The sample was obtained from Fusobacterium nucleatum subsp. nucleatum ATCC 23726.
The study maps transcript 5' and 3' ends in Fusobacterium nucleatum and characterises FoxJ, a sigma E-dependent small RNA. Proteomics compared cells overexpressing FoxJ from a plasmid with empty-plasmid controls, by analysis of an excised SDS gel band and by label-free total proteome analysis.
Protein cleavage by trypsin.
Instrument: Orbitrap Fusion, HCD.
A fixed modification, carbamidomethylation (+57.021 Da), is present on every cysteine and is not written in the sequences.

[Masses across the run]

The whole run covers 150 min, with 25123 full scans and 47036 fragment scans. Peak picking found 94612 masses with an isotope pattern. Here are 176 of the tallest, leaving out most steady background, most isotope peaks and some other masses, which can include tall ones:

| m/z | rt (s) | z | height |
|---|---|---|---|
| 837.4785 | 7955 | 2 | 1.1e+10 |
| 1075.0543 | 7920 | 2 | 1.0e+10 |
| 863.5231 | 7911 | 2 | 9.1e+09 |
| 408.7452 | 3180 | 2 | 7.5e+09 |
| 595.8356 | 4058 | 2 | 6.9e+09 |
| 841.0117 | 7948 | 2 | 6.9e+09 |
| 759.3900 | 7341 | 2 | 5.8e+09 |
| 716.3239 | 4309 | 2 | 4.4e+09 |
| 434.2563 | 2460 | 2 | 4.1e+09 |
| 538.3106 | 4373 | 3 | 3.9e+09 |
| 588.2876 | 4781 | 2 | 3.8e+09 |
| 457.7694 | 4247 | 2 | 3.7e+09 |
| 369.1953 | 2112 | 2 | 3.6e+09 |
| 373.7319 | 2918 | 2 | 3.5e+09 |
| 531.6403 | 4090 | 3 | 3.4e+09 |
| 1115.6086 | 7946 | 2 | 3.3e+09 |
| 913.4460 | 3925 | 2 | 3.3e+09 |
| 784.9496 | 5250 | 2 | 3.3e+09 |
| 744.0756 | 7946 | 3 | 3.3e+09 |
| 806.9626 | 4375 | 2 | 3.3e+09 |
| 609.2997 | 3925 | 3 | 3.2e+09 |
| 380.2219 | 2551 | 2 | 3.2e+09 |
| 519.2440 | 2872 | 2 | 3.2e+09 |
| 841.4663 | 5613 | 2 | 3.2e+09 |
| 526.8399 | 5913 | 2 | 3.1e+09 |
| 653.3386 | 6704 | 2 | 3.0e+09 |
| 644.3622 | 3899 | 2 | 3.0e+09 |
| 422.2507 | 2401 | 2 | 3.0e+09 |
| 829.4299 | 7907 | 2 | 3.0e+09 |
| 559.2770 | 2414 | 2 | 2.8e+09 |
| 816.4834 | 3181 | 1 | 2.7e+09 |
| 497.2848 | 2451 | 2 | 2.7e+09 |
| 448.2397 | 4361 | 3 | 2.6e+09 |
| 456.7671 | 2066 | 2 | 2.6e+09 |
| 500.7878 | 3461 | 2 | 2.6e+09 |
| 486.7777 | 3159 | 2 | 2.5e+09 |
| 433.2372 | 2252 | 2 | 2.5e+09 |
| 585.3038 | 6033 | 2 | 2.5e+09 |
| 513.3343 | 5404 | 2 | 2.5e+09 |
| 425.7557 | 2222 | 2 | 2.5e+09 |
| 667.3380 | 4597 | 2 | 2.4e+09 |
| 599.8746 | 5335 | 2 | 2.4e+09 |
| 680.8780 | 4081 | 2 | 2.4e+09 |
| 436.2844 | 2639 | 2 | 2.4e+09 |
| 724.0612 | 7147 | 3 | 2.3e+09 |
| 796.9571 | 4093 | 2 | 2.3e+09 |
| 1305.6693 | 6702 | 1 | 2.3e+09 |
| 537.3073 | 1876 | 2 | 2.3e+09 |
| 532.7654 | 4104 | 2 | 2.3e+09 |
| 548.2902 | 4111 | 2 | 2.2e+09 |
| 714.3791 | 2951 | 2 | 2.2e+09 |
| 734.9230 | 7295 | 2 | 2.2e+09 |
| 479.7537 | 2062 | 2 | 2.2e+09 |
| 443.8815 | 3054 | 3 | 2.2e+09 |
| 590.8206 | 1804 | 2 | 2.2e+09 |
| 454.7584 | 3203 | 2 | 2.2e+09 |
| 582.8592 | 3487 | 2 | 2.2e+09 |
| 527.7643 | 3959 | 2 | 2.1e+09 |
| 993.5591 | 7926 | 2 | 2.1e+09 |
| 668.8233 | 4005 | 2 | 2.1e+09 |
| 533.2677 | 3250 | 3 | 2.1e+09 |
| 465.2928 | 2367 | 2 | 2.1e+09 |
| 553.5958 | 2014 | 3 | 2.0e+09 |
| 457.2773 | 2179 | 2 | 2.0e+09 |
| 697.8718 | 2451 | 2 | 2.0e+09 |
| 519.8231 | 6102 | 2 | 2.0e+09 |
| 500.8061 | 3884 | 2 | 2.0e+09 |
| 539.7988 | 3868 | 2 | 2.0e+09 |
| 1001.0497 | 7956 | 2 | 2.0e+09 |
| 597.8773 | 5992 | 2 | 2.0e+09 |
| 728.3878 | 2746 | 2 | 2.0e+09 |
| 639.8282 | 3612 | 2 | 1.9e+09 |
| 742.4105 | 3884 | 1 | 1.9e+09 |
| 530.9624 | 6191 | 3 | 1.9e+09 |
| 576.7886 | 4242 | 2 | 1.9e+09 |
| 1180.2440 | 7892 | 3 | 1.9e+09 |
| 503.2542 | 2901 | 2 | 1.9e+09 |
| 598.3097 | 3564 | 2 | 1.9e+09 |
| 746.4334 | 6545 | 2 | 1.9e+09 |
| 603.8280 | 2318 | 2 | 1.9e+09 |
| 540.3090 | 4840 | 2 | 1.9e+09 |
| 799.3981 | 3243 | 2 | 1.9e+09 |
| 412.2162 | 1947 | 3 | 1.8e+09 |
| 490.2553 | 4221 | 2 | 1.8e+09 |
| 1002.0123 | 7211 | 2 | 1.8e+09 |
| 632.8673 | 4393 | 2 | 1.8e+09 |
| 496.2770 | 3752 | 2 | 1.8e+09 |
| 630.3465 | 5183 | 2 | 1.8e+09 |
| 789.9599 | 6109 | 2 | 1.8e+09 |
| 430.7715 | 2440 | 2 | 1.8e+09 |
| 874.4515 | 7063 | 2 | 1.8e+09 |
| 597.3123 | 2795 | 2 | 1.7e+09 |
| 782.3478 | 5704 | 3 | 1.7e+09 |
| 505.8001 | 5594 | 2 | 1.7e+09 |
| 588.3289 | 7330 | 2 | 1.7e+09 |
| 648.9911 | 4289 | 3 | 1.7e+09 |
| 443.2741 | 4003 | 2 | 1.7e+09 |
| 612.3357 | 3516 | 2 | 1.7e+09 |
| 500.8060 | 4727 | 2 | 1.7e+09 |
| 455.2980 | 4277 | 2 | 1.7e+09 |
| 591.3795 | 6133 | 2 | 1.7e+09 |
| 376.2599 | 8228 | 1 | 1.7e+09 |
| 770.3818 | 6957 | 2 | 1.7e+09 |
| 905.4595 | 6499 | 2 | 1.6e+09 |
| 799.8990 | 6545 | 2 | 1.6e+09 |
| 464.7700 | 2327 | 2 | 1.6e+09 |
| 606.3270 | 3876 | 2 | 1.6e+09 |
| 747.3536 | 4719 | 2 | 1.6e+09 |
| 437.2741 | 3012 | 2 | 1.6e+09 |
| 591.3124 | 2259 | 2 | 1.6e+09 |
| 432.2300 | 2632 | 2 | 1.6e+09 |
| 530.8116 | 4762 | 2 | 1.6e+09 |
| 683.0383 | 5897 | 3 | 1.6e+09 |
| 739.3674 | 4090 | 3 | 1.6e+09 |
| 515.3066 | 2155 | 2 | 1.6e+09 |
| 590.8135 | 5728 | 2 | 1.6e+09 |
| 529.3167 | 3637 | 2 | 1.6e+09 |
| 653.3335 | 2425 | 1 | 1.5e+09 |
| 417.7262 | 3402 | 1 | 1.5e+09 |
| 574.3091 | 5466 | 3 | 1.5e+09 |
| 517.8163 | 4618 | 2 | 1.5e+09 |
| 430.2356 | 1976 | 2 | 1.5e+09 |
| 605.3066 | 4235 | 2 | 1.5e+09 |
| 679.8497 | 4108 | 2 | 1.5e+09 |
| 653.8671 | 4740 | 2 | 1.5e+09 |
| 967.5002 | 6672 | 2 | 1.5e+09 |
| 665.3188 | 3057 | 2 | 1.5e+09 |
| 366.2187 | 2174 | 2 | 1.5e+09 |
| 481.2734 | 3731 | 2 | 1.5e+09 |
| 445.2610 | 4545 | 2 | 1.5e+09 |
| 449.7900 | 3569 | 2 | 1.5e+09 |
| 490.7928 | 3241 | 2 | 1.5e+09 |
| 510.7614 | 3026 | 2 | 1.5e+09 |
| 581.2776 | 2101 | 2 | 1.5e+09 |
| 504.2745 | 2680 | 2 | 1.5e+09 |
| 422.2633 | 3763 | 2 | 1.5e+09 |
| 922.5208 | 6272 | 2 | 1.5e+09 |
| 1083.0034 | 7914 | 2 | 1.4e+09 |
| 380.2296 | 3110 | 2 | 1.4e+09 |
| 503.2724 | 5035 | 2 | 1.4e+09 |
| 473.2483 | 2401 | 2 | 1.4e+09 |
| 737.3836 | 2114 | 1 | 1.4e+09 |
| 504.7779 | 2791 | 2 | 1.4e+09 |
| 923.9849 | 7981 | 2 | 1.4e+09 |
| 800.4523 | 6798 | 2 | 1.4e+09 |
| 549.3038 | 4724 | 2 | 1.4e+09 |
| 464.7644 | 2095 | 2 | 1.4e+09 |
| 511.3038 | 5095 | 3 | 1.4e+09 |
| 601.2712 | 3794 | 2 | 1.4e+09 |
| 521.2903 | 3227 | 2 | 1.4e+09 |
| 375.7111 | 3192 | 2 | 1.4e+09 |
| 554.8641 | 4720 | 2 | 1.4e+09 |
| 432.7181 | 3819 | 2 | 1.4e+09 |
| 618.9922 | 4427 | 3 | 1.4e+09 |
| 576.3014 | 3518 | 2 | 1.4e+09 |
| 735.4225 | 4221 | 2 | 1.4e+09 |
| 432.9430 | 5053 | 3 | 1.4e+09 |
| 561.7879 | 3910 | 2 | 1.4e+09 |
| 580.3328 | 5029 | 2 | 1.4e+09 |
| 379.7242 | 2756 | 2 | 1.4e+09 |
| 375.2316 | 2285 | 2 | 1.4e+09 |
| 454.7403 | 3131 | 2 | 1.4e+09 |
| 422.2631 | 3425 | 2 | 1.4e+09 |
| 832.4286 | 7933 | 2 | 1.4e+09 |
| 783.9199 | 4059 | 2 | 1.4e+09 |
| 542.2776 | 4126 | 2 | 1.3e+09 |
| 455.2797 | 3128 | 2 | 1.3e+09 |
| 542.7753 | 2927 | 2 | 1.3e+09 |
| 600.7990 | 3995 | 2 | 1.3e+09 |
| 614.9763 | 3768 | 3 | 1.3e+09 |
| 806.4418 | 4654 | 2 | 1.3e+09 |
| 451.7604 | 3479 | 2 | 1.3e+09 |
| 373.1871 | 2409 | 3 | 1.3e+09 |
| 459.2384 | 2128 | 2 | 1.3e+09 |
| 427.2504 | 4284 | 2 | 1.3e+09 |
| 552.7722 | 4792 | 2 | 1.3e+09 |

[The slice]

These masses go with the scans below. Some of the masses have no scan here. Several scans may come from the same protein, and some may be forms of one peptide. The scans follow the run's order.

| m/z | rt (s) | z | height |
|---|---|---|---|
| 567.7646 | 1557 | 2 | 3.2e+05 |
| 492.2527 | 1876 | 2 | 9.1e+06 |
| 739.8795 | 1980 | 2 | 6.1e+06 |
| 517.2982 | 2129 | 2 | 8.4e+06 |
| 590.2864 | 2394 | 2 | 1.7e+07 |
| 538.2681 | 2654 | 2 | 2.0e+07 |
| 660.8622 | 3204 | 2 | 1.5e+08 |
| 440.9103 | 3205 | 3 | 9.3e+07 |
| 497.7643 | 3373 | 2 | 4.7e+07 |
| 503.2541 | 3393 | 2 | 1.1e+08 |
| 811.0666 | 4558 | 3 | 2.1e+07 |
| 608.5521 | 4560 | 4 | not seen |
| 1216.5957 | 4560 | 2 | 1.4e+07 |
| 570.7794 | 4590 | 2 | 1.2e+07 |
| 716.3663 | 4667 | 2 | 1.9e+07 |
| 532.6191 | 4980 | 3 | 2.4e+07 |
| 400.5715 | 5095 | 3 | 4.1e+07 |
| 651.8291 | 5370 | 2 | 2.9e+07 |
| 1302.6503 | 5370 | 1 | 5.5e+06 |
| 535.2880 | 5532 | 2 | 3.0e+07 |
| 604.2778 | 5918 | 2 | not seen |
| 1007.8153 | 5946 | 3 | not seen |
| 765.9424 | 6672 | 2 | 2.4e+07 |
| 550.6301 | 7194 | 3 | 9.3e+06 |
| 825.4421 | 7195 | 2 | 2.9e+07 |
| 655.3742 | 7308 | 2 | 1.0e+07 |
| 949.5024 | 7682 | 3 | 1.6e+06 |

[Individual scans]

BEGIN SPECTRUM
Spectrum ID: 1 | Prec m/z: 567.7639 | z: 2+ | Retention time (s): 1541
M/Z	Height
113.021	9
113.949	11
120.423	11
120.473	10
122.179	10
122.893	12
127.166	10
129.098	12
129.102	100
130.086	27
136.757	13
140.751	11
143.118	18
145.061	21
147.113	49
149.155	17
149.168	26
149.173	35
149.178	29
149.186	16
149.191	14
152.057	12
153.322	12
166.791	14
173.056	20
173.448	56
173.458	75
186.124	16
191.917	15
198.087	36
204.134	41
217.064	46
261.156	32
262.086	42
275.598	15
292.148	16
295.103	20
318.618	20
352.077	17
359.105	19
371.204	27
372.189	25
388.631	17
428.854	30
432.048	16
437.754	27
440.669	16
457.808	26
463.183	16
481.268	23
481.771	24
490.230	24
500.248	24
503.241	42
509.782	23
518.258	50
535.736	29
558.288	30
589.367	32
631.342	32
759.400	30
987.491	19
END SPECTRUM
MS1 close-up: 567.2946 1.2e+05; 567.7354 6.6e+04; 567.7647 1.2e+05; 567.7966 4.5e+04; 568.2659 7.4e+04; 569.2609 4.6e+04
Ranked matches:
1. M(+15.99)NNQLEQNK (prob. 99%)
What each peak is: y1 = 147.113 | y2 = 261.156 | y4 = 518.258 | y5 = 631.342 | y6 = 759.400 | y8 = 987.491 | b2 = 262.086 | y1-H2O = 129.102 | y1-NH3 = 130.086 | y3-H2O = 371.204 | y3-NH3 = 372.189 | y4-H2O = 500.248 | b2-CH4SO = 198.087 | b3-NH3 = 359.105

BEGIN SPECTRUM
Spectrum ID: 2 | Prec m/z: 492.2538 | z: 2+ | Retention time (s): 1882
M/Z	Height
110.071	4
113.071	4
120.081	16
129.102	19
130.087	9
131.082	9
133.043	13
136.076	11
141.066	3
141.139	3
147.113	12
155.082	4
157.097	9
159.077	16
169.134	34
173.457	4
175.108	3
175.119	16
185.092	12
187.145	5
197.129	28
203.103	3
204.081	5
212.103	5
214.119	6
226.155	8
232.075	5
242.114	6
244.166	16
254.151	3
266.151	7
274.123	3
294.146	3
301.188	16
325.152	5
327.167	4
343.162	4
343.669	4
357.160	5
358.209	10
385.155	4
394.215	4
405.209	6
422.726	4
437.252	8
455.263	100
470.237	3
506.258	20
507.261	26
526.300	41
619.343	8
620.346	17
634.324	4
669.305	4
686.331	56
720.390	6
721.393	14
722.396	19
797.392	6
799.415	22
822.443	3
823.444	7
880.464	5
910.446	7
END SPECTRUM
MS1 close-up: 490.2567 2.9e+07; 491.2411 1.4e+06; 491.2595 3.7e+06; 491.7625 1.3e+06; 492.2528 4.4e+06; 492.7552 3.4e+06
Ranked matches: unassigned

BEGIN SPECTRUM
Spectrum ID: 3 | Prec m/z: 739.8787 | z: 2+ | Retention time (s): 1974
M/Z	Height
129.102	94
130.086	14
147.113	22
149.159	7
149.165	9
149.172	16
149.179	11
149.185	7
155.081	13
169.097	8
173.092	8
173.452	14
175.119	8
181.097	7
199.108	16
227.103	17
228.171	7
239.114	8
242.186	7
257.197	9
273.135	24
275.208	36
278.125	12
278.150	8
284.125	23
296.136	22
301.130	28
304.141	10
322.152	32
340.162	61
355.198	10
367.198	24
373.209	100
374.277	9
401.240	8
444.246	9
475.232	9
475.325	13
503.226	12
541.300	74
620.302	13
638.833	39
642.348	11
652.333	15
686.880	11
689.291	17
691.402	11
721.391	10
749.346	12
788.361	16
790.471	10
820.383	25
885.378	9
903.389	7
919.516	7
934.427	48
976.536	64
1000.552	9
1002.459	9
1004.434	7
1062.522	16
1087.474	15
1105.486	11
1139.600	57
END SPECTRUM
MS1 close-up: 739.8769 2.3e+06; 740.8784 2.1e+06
Ranked matches:
1. TTHYGEVSETVKK (prob. 99%)
What each peak is: y1 = 147.113 | y2 = 275.208 | y3 = 374.277 | y4 = 475.325 | y6 = 691.402 | y7 = 790.471 | y8 = 919.516 | y9 = 976.536 | y10 = 1139.600 | y11 2+ = 638.833 | b3 = 340.162 | b4 = 503.226 | b6 = 689.291 | b7 = 788.361 | b9 = 1004.434 | b10 = 1105.486 | y1-H2O = 129.102 | y1-NH3 = 130.086 | y2-H2O = 257.197 | b3-H2O = 322.152 | b10-H2O = 1087.474 | a4 = 475.232

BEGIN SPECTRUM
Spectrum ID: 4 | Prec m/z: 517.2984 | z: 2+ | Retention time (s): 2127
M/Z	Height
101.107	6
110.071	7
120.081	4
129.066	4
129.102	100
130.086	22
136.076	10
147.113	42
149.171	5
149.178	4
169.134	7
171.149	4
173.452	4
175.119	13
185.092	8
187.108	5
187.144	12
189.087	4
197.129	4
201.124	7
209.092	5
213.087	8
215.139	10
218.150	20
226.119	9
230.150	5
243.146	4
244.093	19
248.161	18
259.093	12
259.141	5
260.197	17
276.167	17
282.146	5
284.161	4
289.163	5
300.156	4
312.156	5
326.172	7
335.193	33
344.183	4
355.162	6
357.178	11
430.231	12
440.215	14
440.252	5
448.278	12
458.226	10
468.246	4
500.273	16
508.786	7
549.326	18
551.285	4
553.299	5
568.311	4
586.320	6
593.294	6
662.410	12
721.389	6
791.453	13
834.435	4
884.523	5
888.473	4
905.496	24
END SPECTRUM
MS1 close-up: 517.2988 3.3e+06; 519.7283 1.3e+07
Ranked matches:
1. KNEITISTK (prob. 99%)
What each peak is: y1 = 147.113 | y2 = 248.161 | y3 = 335.193 | y4 = 448.278 | y5 = 549.326 | y6 = 662.410 | y7 = 791.453 | y8 = 905.496 | b2 = 243.146 | b5 = 586.320 | y1-H2O = 129.102 | y1-NH3 = 130.086 | y2-H2O = 230.150 | y8-NH3 = 888.473 | b2-NH3 = 226.119 | b3-NH3 = 355.162 | b4-NH3 = 468.246 | b5-H2O = 568.311 | a1 = 101.107 | parent-NH3 2+ = 508.786 | int EIT-H2O = 326.172 | int EIT = 344.183 | int NEI = 357.178 | int NEIT = 458.226
Apparently also in the isolation window: DPVKYPDAK, 2+, precursor 516.77. Ions: b2 = 213.087 | y2 = 218.150 | b3 = 312.156 | y4 = 430.231 | b4 = 440.252 | y5 = 593.294 | y6 = 721.389

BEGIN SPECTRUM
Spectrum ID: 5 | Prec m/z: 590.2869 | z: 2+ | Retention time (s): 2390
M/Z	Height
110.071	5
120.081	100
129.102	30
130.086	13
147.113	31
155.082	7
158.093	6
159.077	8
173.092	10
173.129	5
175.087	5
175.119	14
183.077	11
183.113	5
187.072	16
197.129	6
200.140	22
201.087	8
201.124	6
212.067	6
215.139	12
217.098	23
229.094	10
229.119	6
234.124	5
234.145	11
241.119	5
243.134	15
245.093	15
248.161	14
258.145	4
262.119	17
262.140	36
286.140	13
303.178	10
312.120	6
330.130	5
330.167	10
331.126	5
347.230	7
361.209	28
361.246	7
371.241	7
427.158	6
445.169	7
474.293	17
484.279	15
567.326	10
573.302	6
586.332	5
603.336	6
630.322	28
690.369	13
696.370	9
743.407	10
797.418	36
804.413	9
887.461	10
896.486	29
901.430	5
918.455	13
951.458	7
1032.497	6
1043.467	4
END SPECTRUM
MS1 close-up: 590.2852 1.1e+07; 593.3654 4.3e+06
Ranked matches:
1. FNNNSEIVDK (prob. 99%)
What each peak is: y1 = 147.113 | y2 = 262.140 | y3 = 361.209 | y4 = 474.293 | y5 = 603.336 | y6 = 690.369 | y7 = 804.413 | y8 = 918.455 | y9 = 1032.497 | b2 = 262.119 | y1-H2O = 129.102 | y1-NH3 = 130.086 | y8-NH3 = 901.430 | b2-NH3 = 245.093 | a2 = 234.124 | int SEI = 330.167 | int NSE = 331.126 | int NNSE = 445.169 | imm F = 120.081

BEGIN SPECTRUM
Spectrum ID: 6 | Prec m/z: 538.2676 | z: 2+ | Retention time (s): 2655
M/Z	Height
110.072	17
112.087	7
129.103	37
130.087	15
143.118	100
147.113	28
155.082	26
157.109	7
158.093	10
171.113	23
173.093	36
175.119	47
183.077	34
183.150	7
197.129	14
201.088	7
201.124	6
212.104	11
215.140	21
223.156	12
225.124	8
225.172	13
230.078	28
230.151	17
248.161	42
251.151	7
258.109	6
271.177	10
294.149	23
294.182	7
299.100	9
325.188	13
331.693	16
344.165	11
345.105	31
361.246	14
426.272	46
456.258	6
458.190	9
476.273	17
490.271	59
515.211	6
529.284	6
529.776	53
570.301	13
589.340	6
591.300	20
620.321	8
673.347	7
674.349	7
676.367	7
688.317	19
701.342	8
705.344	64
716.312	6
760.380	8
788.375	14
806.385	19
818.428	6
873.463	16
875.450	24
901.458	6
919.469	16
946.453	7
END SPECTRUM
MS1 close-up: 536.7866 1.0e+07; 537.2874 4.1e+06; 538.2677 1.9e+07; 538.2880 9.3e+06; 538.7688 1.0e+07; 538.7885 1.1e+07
Ranked matches:
1. EAGLNDDITK (prob. 99%)
What each peak is: y1 = 147.113 | y2 = 248.161 | y3 = 361.246 | y4 = 476.273 | y5 = 591.300 | y6 = 705.344 | y7 = 818.428 | y8 = 875.450 | b2 = 201.088 | b3 = 258.109 | y1-H2O = 129.103 | y1-NH3 = 130.087 | y2-H2O = 230.151 | y6-NH3 = 688.317 | b2-H2O = 183.077 | a2 = 173.093 | int NDD = 345.105 | int LNDD = 458.190

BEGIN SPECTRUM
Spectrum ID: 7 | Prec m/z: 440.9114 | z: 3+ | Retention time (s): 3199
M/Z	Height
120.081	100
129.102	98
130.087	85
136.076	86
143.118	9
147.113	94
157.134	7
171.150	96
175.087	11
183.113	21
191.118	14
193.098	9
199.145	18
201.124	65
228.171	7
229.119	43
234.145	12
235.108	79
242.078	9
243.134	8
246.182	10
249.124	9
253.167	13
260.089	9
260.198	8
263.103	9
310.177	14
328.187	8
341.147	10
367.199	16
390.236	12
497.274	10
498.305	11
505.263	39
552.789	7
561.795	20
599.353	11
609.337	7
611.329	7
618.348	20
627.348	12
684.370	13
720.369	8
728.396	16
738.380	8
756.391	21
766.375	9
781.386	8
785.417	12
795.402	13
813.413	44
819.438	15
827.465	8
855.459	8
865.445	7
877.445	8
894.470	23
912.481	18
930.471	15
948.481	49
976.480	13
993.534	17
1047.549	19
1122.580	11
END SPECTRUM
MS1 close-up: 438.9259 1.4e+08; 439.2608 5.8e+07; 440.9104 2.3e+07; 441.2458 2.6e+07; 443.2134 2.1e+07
Ranked matches:
1. VVEVLREEGYK (prob. 99%)
What each peak is: y1 = 147.113 | y2 = 310.177 | y3 = 367.199 | y6 = 781.386 | y7 = 894.470 | y8 = 993.534 | y8 2+ = 497.274 | y9 = 1122.580 | y9 2+ = 561.795 | y10 2+ = 611.329 | b2 = 199.145 | b3 = 328.187 | y1-H2O = 129.102 | y1-NH3 = 130.087 | y7-NH3 = 877.445 | y9-H2O 2+ = 552.789 | a2 = 171.150 | int EVLR = 498.305 | imm Y = 136.076

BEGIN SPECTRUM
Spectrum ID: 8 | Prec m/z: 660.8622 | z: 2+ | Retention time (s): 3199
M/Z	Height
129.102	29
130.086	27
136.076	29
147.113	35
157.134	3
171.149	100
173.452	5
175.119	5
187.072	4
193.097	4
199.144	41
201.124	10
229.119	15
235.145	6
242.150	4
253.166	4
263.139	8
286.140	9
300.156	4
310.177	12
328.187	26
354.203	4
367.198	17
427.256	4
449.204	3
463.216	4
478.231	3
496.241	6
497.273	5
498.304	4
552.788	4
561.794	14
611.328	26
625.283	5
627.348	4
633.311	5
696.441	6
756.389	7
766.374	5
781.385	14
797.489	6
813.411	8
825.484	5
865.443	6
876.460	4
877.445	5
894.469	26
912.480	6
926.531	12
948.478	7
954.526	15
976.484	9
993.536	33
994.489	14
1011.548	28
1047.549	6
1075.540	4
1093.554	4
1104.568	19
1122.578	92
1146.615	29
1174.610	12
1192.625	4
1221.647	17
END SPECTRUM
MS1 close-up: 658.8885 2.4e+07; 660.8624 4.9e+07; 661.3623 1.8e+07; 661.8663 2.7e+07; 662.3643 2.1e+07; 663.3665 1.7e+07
The same neutral mass as scan 7, at another charge and at about the same time. The peaks in common include that scan's y3, y6, y7, y8, y8 2+, y9, y9 2+ and y10 2+.
Ranked matches:
1. VVEVLREEGYK (prob. 99%)
What each peak is: y1 = 147.113 | y2 = 310.177 | y3 = 367.198 | y4 = 496.241 | y5 = 625.283 | y6 = 781.385 | y7 = 894.469 | y8 = 993.536 | y8 2+ = 497.273 | y9 = 1122.578 | y9 2+ = 561.794 | y10 = 1221.647 | y10 2+ = 611.328 | b2 = 199.144 | b3 = 328.187 | b4 = 427.256 | b6 = 696.441 | b7 = 825.484 | b8 = 954.526 | b9 = 1011.548 | b10 = 1174.610 | y1-H2O = 129.102 | y1-NH3 = 130.086 | y4-H2O = 478.231 | y7-H2O = 876.460 | y7-NH3 = 877.445 | y9-H2O = 1104.568 | y9-H2O 2+ = 552.788 | a2 = 171.149 | a7 = 797.489 | a8 = 926.531 | a10 = 1146.615 | int EG = 187.072 | int VE-CO = 201.124 | int VE = 229.119 | int EVLR = 498.304 | imm Y = 136.076

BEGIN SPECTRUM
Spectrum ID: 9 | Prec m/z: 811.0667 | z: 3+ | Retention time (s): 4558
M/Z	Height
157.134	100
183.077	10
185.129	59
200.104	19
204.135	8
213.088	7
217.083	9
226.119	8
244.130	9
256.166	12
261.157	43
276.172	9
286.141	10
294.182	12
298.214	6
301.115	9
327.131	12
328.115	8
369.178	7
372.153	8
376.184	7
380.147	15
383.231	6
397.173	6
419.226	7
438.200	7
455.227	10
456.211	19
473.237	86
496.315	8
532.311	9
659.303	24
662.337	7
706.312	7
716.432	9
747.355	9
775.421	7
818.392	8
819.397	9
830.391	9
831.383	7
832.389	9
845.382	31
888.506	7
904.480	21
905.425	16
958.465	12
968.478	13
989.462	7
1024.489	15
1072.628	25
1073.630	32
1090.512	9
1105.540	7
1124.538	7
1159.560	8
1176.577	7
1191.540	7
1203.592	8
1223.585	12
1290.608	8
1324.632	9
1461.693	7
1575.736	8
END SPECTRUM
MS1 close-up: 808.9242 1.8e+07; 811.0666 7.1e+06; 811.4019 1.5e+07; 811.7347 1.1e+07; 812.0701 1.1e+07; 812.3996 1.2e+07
Ranked matches:
1. AIAQGDLVAMHTHQIWGEPDNK (prob. 99%)
What each peak is: y2 = 261.157 | y3 = 376.184 | y4 = 473.237 | y6 = 659.303 | y7 = 845.382 | y8 = 958.465 | y10 = 1223.585 | y11 = 1324.632 | y12 = 1461.693 | y14 2+ = 832.389 | y18 2+ = 1024.489 | b2 = 185.129 | b3 = 256.166 | y2-NH3 = 244.130 | y4-H2O = 455.227 | y4-NH3 = 456.211 | a2 = 157.134 | int AQ = 200.104 | int PD = 213.088 | int GDL = 286.141 | int QGD = 301.115 | int PDN = 327.131 | int AQGD = 372.153

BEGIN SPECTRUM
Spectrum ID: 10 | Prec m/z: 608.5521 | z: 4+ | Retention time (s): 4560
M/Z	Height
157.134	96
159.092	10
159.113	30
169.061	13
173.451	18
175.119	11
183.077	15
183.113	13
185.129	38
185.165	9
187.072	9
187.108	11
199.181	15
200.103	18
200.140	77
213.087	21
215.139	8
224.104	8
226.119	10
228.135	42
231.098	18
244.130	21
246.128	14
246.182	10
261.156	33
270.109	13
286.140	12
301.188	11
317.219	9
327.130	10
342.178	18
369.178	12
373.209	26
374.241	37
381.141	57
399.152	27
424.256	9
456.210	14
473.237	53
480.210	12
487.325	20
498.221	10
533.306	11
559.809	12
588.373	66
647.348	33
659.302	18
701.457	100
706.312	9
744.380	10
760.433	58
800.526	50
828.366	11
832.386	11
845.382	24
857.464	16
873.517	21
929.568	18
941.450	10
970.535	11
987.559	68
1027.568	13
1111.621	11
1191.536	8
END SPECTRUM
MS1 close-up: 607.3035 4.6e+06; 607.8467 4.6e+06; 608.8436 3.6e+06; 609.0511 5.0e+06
Same neutral mass as scan 9, in a different charge state and at about the same time. The peaks in common include scan 9's b2, y2, y4, y6, y7 and y14 2+.
Ranked matches:
1. AIAQGDLVAMHTHQIWGEPDNK (prob. 90%)
What each peak is: y2 = 261.156 | y4 = 473.237 | y6 = 659.302 | y7 = 845.382 | y14 2+ = 832.386 | b2 = 185.129 | y2-NH3 = 244.130 | y4-NH3 = 456.210 | a2 = 157.134 | int GDL = 286.140 | int PDN = 327.130 | int GEPD = 399.152 | imm W = 159.092
Apparently also in the isolation window: EGTEVITIGGIK, 2+, precursor 608.84. Ions: b2 = 187.072 | y3 = 317.219 | y4 = 374.241 | y5 = 487.325 | y6 = 588.373 | y7 = 701.457 | y8 = 800.526 | y9 = 929.568

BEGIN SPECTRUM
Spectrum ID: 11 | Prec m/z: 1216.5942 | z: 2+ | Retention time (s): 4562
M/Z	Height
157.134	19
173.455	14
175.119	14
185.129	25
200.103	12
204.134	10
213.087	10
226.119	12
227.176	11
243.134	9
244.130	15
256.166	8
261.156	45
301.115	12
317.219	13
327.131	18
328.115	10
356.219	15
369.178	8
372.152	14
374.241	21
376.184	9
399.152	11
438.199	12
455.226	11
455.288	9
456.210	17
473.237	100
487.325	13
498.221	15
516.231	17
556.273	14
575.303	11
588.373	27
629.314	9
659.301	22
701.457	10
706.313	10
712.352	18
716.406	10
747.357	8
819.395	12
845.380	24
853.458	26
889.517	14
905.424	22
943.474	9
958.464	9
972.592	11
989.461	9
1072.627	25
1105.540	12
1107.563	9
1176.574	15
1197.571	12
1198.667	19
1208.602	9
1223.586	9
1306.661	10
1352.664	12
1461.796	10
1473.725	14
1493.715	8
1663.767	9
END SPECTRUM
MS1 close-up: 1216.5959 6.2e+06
Ranked matches:
1. AIAQGDLVAMHTHQIWGEPDNK as its M+1 isotope (prob. 99%)
What each peak is: y2 = 261.156 | y3 = 376.184 | y4 = 473.237 | y6 = 659.301 | y7 = 845.380 | y8 = 958.464 | y10 = 1223.586 | y14 = 1663.767 | b2 = 185.129 | b3 = 256.166 | b6 = 556.273 | b11 = 1107.563 | b12 = 1208.602 | b14 = 1473.725 | y2-NH3 = 244.130 | y4-H2O = 455.226 | y4-NH3 = 456.210 | a2 = 157.134 | int QGD = 301.115 | int PDN = 327.131 | int AQGD = 372.152 | int GEPD = 399.152

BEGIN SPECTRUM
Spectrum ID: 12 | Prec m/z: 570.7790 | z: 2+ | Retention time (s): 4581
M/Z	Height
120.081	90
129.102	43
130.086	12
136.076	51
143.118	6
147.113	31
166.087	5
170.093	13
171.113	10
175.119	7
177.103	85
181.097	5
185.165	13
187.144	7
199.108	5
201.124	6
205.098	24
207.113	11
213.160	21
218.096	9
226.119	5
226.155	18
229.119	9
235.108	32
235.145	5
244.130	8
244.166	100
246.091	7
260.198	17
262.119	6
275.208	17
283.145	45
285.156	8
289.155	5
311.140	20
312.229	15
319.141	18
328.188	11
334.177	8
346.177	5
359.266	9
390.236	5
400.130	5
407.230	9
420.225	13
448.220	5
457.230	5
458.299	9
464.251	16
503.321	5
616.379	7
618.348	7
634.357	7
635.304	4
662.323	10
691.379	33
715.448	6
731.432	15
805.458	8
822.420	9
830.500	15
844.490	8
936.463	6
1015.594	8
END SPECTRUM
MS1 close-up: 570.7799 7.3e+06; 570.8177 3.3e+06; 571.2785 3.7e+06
Ranked matches:
1. GFNMGGIGYPK (prob. 99%)
What each peak is: y1 = 147.113 | y2 = 244.166 | y3 = 407.230 | y4 = 464.251 | y6 = 634.357 | y7 = 691.379 | y8 = 822.420 | y9 = 936.463 | b2 = 205.098 | b3 = 319.141 | y1-H2O = 129.102 | y1-NH3 = 130.086 | y2-H2O = 226.155 | a2 = 177.103 | int GI-CO = 143.118 | int GI = 171.113 | int NM-CO = 218.096 | int NM = 246.091 | int FN = 262.119 | int GGIG = 285.156 | int IGY = 334.177 | imm F = 120.081 | imm Y = 136.076
Apparently also in the isolation window: FYVLDLDKK, 2+, precursor 570.82. Ions: y2 = 275.208 | b2 = 311.140 | y3 = 390.236 | y4 = 503.321 | y5 = 618.348 | y6 = 731.432 | y7 = 830.500

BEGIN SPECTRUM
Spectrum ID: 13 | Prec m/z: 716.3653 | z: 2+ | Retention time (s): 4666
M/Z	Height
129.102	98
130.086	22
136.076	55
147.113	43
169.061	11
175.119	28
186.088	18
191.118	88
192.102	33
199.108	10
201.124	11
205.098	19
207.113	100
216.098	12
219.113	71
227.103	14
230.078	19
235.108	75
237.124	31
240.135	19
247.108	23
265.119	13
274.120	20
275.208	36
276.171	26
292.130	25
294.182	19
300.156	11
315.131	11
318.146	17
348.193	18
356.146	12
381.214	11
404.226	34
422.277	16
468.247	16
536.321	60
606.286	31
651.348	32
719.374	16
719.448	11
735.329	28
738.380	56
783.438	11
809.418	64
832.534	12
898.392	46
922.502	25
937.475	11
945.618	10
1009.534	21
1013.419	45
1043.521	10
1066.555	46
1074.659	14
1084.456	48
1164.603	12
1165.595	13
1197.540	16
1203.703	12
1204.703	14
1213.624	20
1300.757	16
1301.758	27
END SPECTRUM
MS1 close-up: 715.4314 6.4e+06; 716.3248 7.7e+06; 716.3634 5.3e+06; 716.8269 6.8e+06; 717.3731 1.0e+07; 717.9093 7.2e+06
Ranked matches:
1. FAFGSLASN(+0.98)NFKK (prob. 95%)
What each peak is: y1 = 147.113 | y2 = 275.208 | y3 = 422.277 | y4 = 536.321 | y5 = 651.348 | y6 = 738.380 | y7 = 809.418 | y8 = 922.502 | y9 = 1009.534 | y10 = 1066.555 | y11 = 1213.624 | b2 = 219.113 | y1-H2O = 129.102 | y1-NH3 = 130.086 | a2 = 191.118 | int FGS-H2O = 274.120 | int FGS = 292.130

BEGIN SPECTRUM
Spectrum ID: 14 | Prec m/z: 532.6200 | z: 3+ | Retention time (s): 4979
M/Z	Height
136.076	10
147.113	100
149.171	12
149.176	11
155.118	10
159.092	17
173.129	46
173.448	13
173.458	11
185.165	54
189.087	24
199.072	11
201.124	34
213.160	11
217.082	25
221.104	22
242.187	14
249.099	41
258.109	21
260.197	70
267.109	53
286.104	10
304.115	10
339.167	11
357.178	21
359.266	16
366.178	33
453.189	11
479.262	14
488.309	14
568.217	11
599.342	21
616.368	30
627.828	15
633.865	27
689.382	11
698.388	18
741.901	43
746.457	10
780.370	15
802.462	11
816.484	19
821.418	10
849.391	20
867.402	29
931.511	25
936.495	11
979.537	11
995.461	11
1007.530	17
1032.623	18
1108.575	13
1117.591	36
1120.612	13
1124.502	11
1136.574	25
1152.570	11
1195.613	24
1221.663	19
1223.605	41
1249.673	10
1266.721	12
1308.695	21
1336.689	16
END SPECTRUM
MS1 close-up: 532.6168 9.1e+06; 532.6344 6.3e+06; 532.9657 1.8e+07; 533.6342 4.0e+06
Ranked matches:
1. IVEHWDSIQEVIK (prob. 99%)
What each peak is: y1 = 147.113 | y2 = 260.197 | y3 = 359.266 | y4 = 488.309 | y5 = 616.368 | y7 = 816.484 | y8 = 931.511 | y9 = 1117.591 | y10 2+ = 627.828 | b2 = 213.160 | b4 = 479.262 | b6 = 780.370 | b7 = 867.402 | y2-H2O = 242.187 | y5-NH3 = 599.342 | b7-H2O = 849.391 | a2 = 185.165 | int QEV-H2O = 339.167 | int QEV = 357.178 | int VEH = 366.178 | int EHW = 453.189 | int EHWD = 568.217 | imm W = 159.092

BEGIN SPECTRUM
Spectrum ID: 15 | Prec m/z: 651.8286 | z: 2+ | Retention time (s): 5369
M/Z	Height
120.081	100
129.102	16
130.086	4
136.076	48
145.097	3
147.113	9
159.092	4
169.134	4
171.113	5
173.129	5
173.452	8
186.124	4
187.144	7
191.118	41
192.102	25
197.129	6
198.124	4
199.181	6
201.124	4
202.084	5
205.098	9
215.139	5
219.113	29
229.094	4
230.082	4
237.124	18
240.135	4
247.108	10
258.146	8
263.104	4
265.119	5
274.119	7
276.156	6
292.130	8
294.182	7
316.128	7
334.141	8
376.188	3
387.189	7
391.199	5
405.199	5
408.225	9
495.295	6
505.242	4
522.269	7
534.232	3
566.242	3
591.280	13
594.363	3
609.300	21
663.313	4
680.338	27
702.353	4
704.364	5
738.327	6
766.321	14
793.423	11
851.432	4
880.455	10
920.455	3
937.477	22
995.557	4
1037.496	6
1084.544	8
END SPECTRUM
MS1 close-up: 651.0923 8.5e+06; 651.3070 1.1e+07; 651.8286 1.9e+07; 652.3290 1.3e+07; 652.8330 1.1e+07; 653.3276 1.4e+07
Relative to scan 13, the neutral mass is about 129.07 Da lighter. The peaks in common include scan 13's b2 and y1. Shifted by that mass: that scan's y5 to 522.269 (y4 here), y6 to 609.300 (y5 here), y7 to 680.338 (y6 here), y8 to 793.423 (y7 here), y9 to 880.455 (y8 here).
Ranked matches:
1. FAFGSLASNNFK (prob. 99%)
What each peak is: y1 = 147.113 | y2 = 294.182 | y3 = 408.225 | y4 = 522.269 | y5 = 609.300 | y6 = 680.338 | y7 = 793.423 | y8 = 880.455 | y9 = 937.477 | y10 = 1084.544 | b2 = 219.113 | y1-H2O = 129.102 | y1-NH3 = 130.086 | y3-NH3 = 391.199 | y4-NH3 = 505.242 | y6-NH3 = 663.313 | y9-NH3 = 920.455 | a2 = 191.118 | int SL-CO = 173.129 | int SL = 201.124 | int SN = 202.084 | int FG = 205.098 | int NN = 229.094 | int GSL-H2O = 240.135 | int GSL = 258.146 | int FGS-H2O = 274.119 | int FGS = 292.130 | int SNN = 316.128 | imm F = 120.081
Apparently also in the isolation window: YTADFLWEEK, 2+, precursor 651.31. Ions: b2 = 265.119 | y2 = 276.156 | y3 = 405.199 | y4 = 591.280 | y5 = 704.364 | y6 = 851.432 | y8 = 1037.496

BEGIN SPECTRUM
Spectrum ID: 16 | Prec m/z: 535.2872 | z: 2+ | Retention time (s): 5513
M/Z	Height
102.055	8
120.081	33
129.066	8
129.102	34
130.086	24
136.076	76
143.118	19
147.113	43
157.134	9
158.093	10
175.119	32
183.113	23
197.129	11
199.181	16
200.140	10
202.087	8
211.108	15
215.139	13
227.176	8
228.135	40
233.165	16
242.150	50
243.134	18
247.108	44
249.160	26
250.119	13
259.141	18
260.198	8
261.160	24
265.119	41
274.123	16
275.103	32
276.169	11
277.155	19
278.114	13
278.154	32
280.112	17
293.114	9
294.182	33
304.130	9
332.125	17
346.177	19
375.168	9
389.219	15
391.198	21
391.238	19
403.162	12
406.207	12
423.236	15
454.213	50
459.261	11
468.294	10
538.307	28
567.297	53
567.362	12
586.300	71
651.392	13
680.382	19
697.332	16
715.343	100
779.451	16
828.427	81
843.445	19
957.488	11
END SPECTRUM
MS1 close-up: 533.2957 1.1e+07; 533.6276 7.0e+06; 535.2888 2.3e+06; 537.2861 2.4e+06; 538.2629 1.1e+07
Ranked matches:
1. AGIIEYFTR (prob. 99%)
What each peak is: y1 = 175.119 | y2 = 276.169 | y3 = 423.236 | y4 = 586.300 | y5 = 715.343 | y6 = 828.427 | b2 = 129.066 | b3 = 242.150 | y1-NH3 = 158.093 | y2-NH3 = 259.141 | y3-NH3 = 406.207 | y5-H2O = 697.332 | imm E = 102.055 | imm F = 120.081 | imm Y = 136.076
Apparently also in the isolation window: EYGAIFLMK, 2+, precursor 536.28. Ions: y1 = 147.113 | y2 = 278.154 | b2 = 293.114 | y3 = 391.238 | y4 = 538.307 | y5 = 651.392 | y7 = 779.451

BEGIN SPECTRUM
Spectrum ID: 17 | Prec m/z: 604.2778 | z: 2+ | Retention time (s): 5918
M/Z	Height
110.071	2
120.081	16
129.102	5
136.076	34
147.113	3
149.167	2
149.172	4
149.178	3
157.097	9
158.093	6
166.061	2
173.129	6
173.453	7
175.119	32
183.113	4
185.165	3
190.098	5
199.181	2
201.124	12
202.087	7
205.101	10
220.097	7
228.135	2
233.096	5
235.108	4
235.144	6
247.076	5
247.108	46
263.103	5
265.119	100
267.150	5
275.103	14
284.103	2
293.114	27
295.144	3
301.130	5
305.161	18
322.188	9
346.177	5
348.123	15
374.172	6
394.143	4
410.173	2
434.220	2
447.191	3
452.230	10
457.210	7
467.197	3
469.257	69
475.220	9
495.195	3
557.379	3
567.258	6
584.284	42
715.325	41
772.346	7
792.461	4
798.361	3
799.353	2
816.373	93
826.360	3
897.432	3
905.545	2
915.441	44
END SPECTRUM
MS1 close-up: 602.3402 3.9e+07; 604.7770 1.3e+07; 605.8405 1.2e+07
Ranked matches:
1. EYVTMDFFR (prob. 99%)
What each peak is: y1 = 175.119 | y2 = 322.188 | y3 = 469.257 | y4 = 584.284 | y5 = 715.325 | y6 = 816.373 | y7 = 915.441 | b2 = 293.114 | y1-NH3 = 158.093 | y2-NH3 = 305.161 | y3-NH3 = 452.230 | y4-NH3 = 567.258 | y6-H2O = 798.361 | y6-NH3 = 799.353 | y7-H2O = 897.432 | b2-H2O = 275.103 | b3-H2O = 374.172 | b4-H2O = 475.220 | a2 = 265.119 | int VT-CO = 173.129 | int VT-H2O = 183.113 | int VT = 201.124 | int TM-CO = 205.101 | int TM = 233.096 | int DF-CO = 235.108 | int MD = 247.076 | int DF = 263.103 | int FF-CO = 267.150 | int FF = 295.144 | int TMD = 348.123 | int MDF = 394.143 | int DFF = 410.173 | int VTMD = 447.191 | int TMDF = 495.195 | imm F = 120.081 | imm Y = 136.076

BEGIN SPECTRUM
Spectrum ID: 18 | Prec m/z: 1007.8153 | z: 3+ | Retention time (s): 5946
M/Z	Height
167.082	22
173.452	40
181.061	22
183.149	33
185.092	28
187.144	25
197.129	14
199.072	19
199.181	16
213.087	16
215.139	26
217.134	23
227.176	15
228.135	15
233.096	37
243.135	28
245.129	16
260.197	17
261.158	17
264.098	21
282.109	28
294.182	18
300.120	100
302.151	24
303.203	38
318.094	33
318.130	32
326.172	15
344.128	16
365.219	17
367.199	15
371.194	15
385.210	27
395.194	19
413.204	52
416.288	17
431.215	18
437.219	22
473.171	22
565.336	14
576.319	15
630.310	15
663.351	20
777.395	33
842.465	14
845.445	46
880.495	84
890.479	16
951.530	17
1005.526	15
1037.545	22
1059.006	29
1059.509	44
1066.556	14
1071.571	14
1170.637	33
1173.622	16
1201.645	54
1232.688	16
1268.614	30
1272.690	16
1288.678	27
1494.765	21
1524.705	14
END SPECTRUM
Ranked matches:
1. ESTIIETEPFGYKEQDDFLNSCIGVK as its M+2 isotope (prob. 90%)
What each peak is: y3 = 303.203 | y4 = 416.288 | y5 = 576.319 | y6 = 663.351 | y7 = 777.395 | y8 = 890.479 | y9 = 1037.545 | y13 = 1524.705 | y18 2+ = 1059.006 | b3 = 318.130 | b4 = 431.215 | b2-H2O = 199.072 | b3-H2O = 300.120 | b4-H2O = 413.204 | int PFG = 302.151 | y18 2+ isotope = 1059.509

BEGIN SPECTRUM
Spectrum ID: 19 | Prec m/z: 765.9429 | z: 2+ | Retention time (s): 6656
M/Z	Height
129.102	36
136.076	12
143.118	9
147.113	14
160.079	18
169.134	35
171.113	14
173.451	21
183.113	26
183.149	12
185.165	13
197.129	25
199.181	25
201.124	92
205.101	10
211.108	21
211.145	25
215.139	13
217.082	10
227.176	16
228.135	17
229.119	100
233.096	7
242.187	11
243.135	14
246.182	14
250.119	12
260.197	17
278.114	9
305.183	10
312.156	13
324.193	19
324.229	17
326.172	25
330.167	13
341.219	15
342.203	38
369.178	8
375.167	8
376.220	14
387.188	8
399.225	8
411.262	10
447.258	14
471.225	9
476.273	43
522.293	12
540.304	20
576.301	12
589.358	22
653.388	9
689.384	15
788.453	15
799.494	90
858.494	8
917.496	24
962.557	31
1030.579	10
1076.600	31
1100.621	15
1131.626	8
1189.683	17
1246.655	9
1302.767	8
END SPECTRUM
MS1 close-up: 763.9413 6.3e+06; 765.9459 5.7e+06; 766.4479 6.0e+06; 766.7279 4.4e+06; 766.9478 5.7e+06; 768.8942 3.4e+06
Ranked matches:
1. EVLLNYPLISELK (prob. 99%)
What each peak is: y1 = 147.113 | y2 = 260.197 | y4 = 476.273 | y5 = 589.358 | y7 = 799.494 | y8 = 962.557 | y9 = 1076.600 | y10 = 1189.683 | y11 = 1302.767 | b2 = 229.119 | b3 = 342.203 | y1-H2O = 129.102 | y2-H2O = 242.187 | b2-H2O = 211.108 | b3-H2O = 324.193 | a2 = 201.124 | int PL-CO = 183.149 | int LL-CO = 199.181 | int PL = 211.145 | int EL-CO = 215.139 | int SE = 217.082 | int LL = 227.176 | int LN = 228.135 | int EL = 243.135 | int NY-CO = 250.119 | int NY = 278.114 | int ISE-H2O = 312.156 | int PLI = 324.229 | int ISE = 330.167 | int LLN = 341.219 | int NYP = 375.167 | int PLIS = 411.262 | int PLISE = 540.304 | int PLISEL = 653.388 | imm Y = 136.076
Apparently also in the isolation window: IGIDTLEVLEAAGTK, 2+, precursor 765.42. Ions: b2 = 171.113 | y3 = 305.183 | y4 = 376.220 | b4 = 399.225 | y5 = 447.258 | y6 = 576.301 | y7 = 689.384 | y8 = 788.453 | y9 = 917.496 | y10 = 1030.579 | y11 = 1131.626 | y12 = 1246.655

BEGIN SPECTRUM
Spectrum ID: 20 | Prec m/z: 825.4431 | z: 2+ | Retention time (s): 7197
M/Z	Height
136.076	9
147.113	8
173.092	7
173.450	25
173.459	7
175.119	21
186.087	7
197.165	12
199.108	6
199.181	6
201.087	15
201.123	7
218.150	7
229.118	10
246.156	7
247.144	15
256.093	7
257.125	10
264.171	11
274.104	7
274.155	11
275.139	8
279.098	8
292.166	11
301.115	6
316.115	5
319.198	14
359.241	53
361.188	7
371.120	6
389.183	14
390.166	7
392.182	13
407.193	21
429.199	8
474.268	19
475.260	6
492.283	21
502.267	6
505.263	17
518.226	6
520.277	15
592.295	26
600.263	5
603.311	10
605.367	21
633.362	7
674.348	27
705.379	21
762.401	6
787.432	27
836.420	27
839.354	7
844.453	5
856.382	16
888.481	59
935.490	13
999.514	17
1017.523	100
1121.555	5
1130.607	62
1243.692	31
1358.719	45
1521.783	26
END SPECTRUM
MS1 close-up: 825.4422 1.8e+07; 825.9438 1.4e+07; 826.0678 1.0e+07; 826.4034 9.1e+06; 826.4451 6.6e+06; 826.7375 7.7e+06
Ranked matches:
1. KYDLIETLAEDIAR (prob. 99%)
What each peak is: y1 = 175.119 | y2 = 246.156 | y3 = 359.241 | y4 = 474.268 | y5 = 603.311 | y6 = 674.348 | y7 = 787.432 | y8 = 888.481 | y9 = 1017.523 | y10 = 1130.607 | y11 = 1243.692 | y12 = 1358.719 | y13 = 1521.783 | b2 = 292.166 | b3 = 407.193 | b4 = 520.277 | b5 = 633.362 | b6 = 762.401 | y9-H2O = 999.514 | b2-H2O = 274.155 | b2-NH3 = 275.139 | b3-H2O = 389.183 | b3-NH3 = 390.166 | b4-H2O = 502.267 | a2 = 264.171 | a4 = 492.283 | a5 = 605.367 | int AE-CO = 173.092 | int AE = 201.087 | int DL-CO = 201.123 | int DL = 229.118 | int YD = 279.098 | int AED = 316.115 | int YDL = 392.182 | int LAED = 429.199 | imm Y = 136.076

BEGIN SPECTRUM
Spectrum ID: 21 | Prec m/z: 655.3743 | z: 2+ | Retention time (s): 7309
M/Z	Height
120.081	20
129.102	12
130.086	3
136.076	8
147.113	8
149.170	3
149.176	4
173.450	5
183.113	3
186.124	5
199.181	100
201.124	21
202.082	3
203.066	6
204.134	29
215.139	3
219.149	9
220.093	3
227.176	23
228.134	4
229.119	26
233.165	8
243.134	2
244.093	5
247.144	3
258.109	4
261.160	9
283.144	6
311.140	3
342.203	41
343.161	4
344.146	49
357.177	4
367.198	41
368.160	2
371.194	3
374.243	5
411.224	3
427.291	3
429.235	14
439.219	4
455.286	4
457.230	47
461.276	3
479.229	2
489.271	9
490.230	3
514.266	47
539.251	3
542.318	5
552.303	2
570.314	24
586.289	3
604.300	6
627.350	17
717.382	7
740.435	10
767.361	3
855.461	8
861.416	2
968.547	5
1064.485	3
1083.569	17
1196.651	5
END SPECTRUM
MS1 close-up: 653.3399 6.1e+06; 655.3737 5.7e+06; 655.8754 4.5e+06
Ranked matches:
1. IIDLDIIFYGK (prob. 99%)
What each peak is: y1 = 147.113 | y2 = 204.134 | y3 = 367.198 | y4 = 514.266 | y5 = 627.350 | y6 = 740.435 | y7 = 855.461 | y8 = 968.547 | y9 = 1083.569 | y10 = 1196.651 | b2 = 227.176 | b3 = 342.203 | b4 = 455.286 | b5 = 570.314 | y1-H2O = 129.102 | y1-NH3 = 130.086 | y2-H2O = 186.124 | b5-H2O = 552.303 | a2 = 199.181 | a4 = 427.291 | a5 = 542.318 | int ID-CO = 201.124 | int ID = 229.119 | int IF-CO = 233.165 | int IF = 261.160 | int FY-CO = 283.144 | int FY = 311.140 | int DLD = 344.146 | int FYG = 368.160 | int IIF = 374.243 | int IDLD = 457.230 | int DIIF = 489.271 | imm F = 120.081 | imm Y = 136.076

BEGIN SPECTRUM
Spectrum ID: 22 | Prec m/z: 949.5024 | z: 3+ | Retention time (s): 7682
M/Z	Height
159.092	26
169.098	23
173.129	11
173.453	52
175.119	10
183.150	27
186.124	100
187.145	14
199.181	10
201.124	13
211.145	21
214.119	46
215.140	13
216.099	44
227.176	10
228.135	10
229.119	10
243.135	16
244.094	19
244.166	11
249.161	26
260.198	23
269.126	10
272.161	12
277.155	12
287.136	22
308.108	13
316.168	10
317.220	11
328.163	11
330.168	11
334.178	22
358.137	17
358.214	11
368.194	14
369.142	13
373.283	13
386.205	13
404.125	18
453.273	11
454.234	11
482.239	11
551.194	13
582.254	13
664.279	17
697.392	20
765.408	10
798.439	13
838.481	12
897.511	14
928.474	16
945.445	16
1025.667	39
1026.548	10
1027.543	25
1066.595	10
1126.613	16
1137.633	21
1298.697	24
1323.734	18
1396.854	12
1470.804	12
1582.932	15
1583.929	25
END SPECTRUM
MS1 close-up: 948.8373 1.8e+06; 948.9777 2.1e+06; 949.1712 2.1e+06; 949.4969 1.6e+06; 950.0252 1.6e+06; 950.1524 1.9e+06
Ranked matches: not identified

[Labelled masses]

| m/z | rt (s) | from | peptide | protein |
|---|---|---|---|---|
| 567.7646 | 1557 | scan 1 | M(+15.99)NNQLEQNK | SnoaL-like polyketide cyclase (D5RBF0) |
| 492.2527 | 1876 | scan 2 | unlabelled | - |
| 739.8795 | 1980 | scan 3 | TTHYGEVSETVKK | folK |
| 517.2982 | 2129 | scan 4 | KNEITISTK | DUF1963 domain-containing protein (D5RBE9) |
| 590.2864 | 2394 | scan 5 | FNNNSEIVDK | DUF1963 domain-containing protein (D5RBE9) |
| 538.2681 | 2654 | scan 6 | EAGLNDDITK | folK |
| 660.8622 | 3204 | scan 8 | VVEVLREEGYK | YokE-like PH domain-containing protein (D5RED7) |
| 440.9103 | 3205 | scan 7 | VVEVLREEGYK | YokE-like PH domain-containing protein (D5RED7) |
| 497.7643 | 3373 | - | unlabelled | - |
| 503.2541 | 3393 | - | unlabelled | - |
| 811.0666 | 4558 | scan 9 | AIAQGDLVAMHTHQIWGEPDNK | SnoaL-like polyketide cyclase (D5RBF0) |
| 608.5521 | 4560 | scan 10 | AIAQGDLVAMHTHQIWGEPDNK | SnoaL-like polyketide cyclase (D5RBF0) |
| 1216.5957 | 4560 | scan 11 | AIAQGDLVAMHTHQIWGEPDNK as its M+1 isotope | SnoaL-like polyketide cyclase (D5RBF0) |
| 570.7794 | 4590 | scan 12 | GFNMGGIGYPK | DUF1963 domain-containing protein (D5RBE9) |
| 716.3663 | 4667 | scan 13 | FAFGSLASN(+0.98)NFKK | YokE-like PH domain-containing protein (D5RED7) |
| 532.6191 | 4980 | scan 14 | IVEHWDSIQEVIK | SnoaL-like polyketide cyclase (D5RBF0) |
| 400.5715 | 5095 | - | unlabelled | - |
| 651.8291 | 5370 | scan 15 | FAFGSLASNNFK | YokE-like PH domain-containing protein (D5RED7) |
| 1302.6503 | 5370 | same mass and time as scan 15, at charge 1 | FAFGSLASNNFK | YokE-like PH domain-containing protein (D5RED7) |
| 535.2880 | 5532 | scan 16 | AGIIEYFTR | SnoaL-like polyketide cyclase (D5RBF0) |
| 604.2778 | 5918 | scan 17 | EYVTMDFFR | SnoaL-like polyketide cyclase (D5RBF0) |
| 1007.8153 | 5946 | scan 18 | ESTIIETEPFGYKEQDDFLNSCIGVK as its M+2 isotope | folK |
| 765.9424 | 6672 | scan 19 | EVLLNYPLISELK | folK |
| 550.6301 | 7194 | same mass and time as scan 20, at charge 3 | KYDLIETLAEDIAR | folK |
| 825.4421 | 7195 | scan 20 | KYDLIETLAEDIAR | folK |
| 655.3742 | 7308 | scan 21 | IIDLDIIFYGK | folK |
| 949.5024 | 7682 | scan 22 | unlabelled | - |

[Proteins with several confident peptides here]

- Scans 1, 9, 10, 11, 14, 16 and 17: 5 peptides of SnoaL-like polyketide cyclase (HMPREF0397_0535, D5RBF0). These scans cover residues 1-9, 48-56, 71-101 and 108-120 of its 129 residues.
- Scans 3, 6, 18, 19, 20 and 21: 6 peptides of Bifunctional folate synthesis protein (folK, D5RF45). These scans cover residues 40-62, 68-94, 155-180 and 211-221 of its 274 residues.
- Scans 4, 5 and 12: 3 peptides of DUF1963 domain-containing protein (HMPREF0397_0534, D5RBE9). These scans cover residues 16-34 and 217-227 of its 288 residues.
- Scans 7, 8, 13 and 15: 3 peptides of YokE-like PH domain-containing protein (HMPREF0397_1572, D5RED7). These scans cover residues 7-17 and 109-121 of its 127 residues.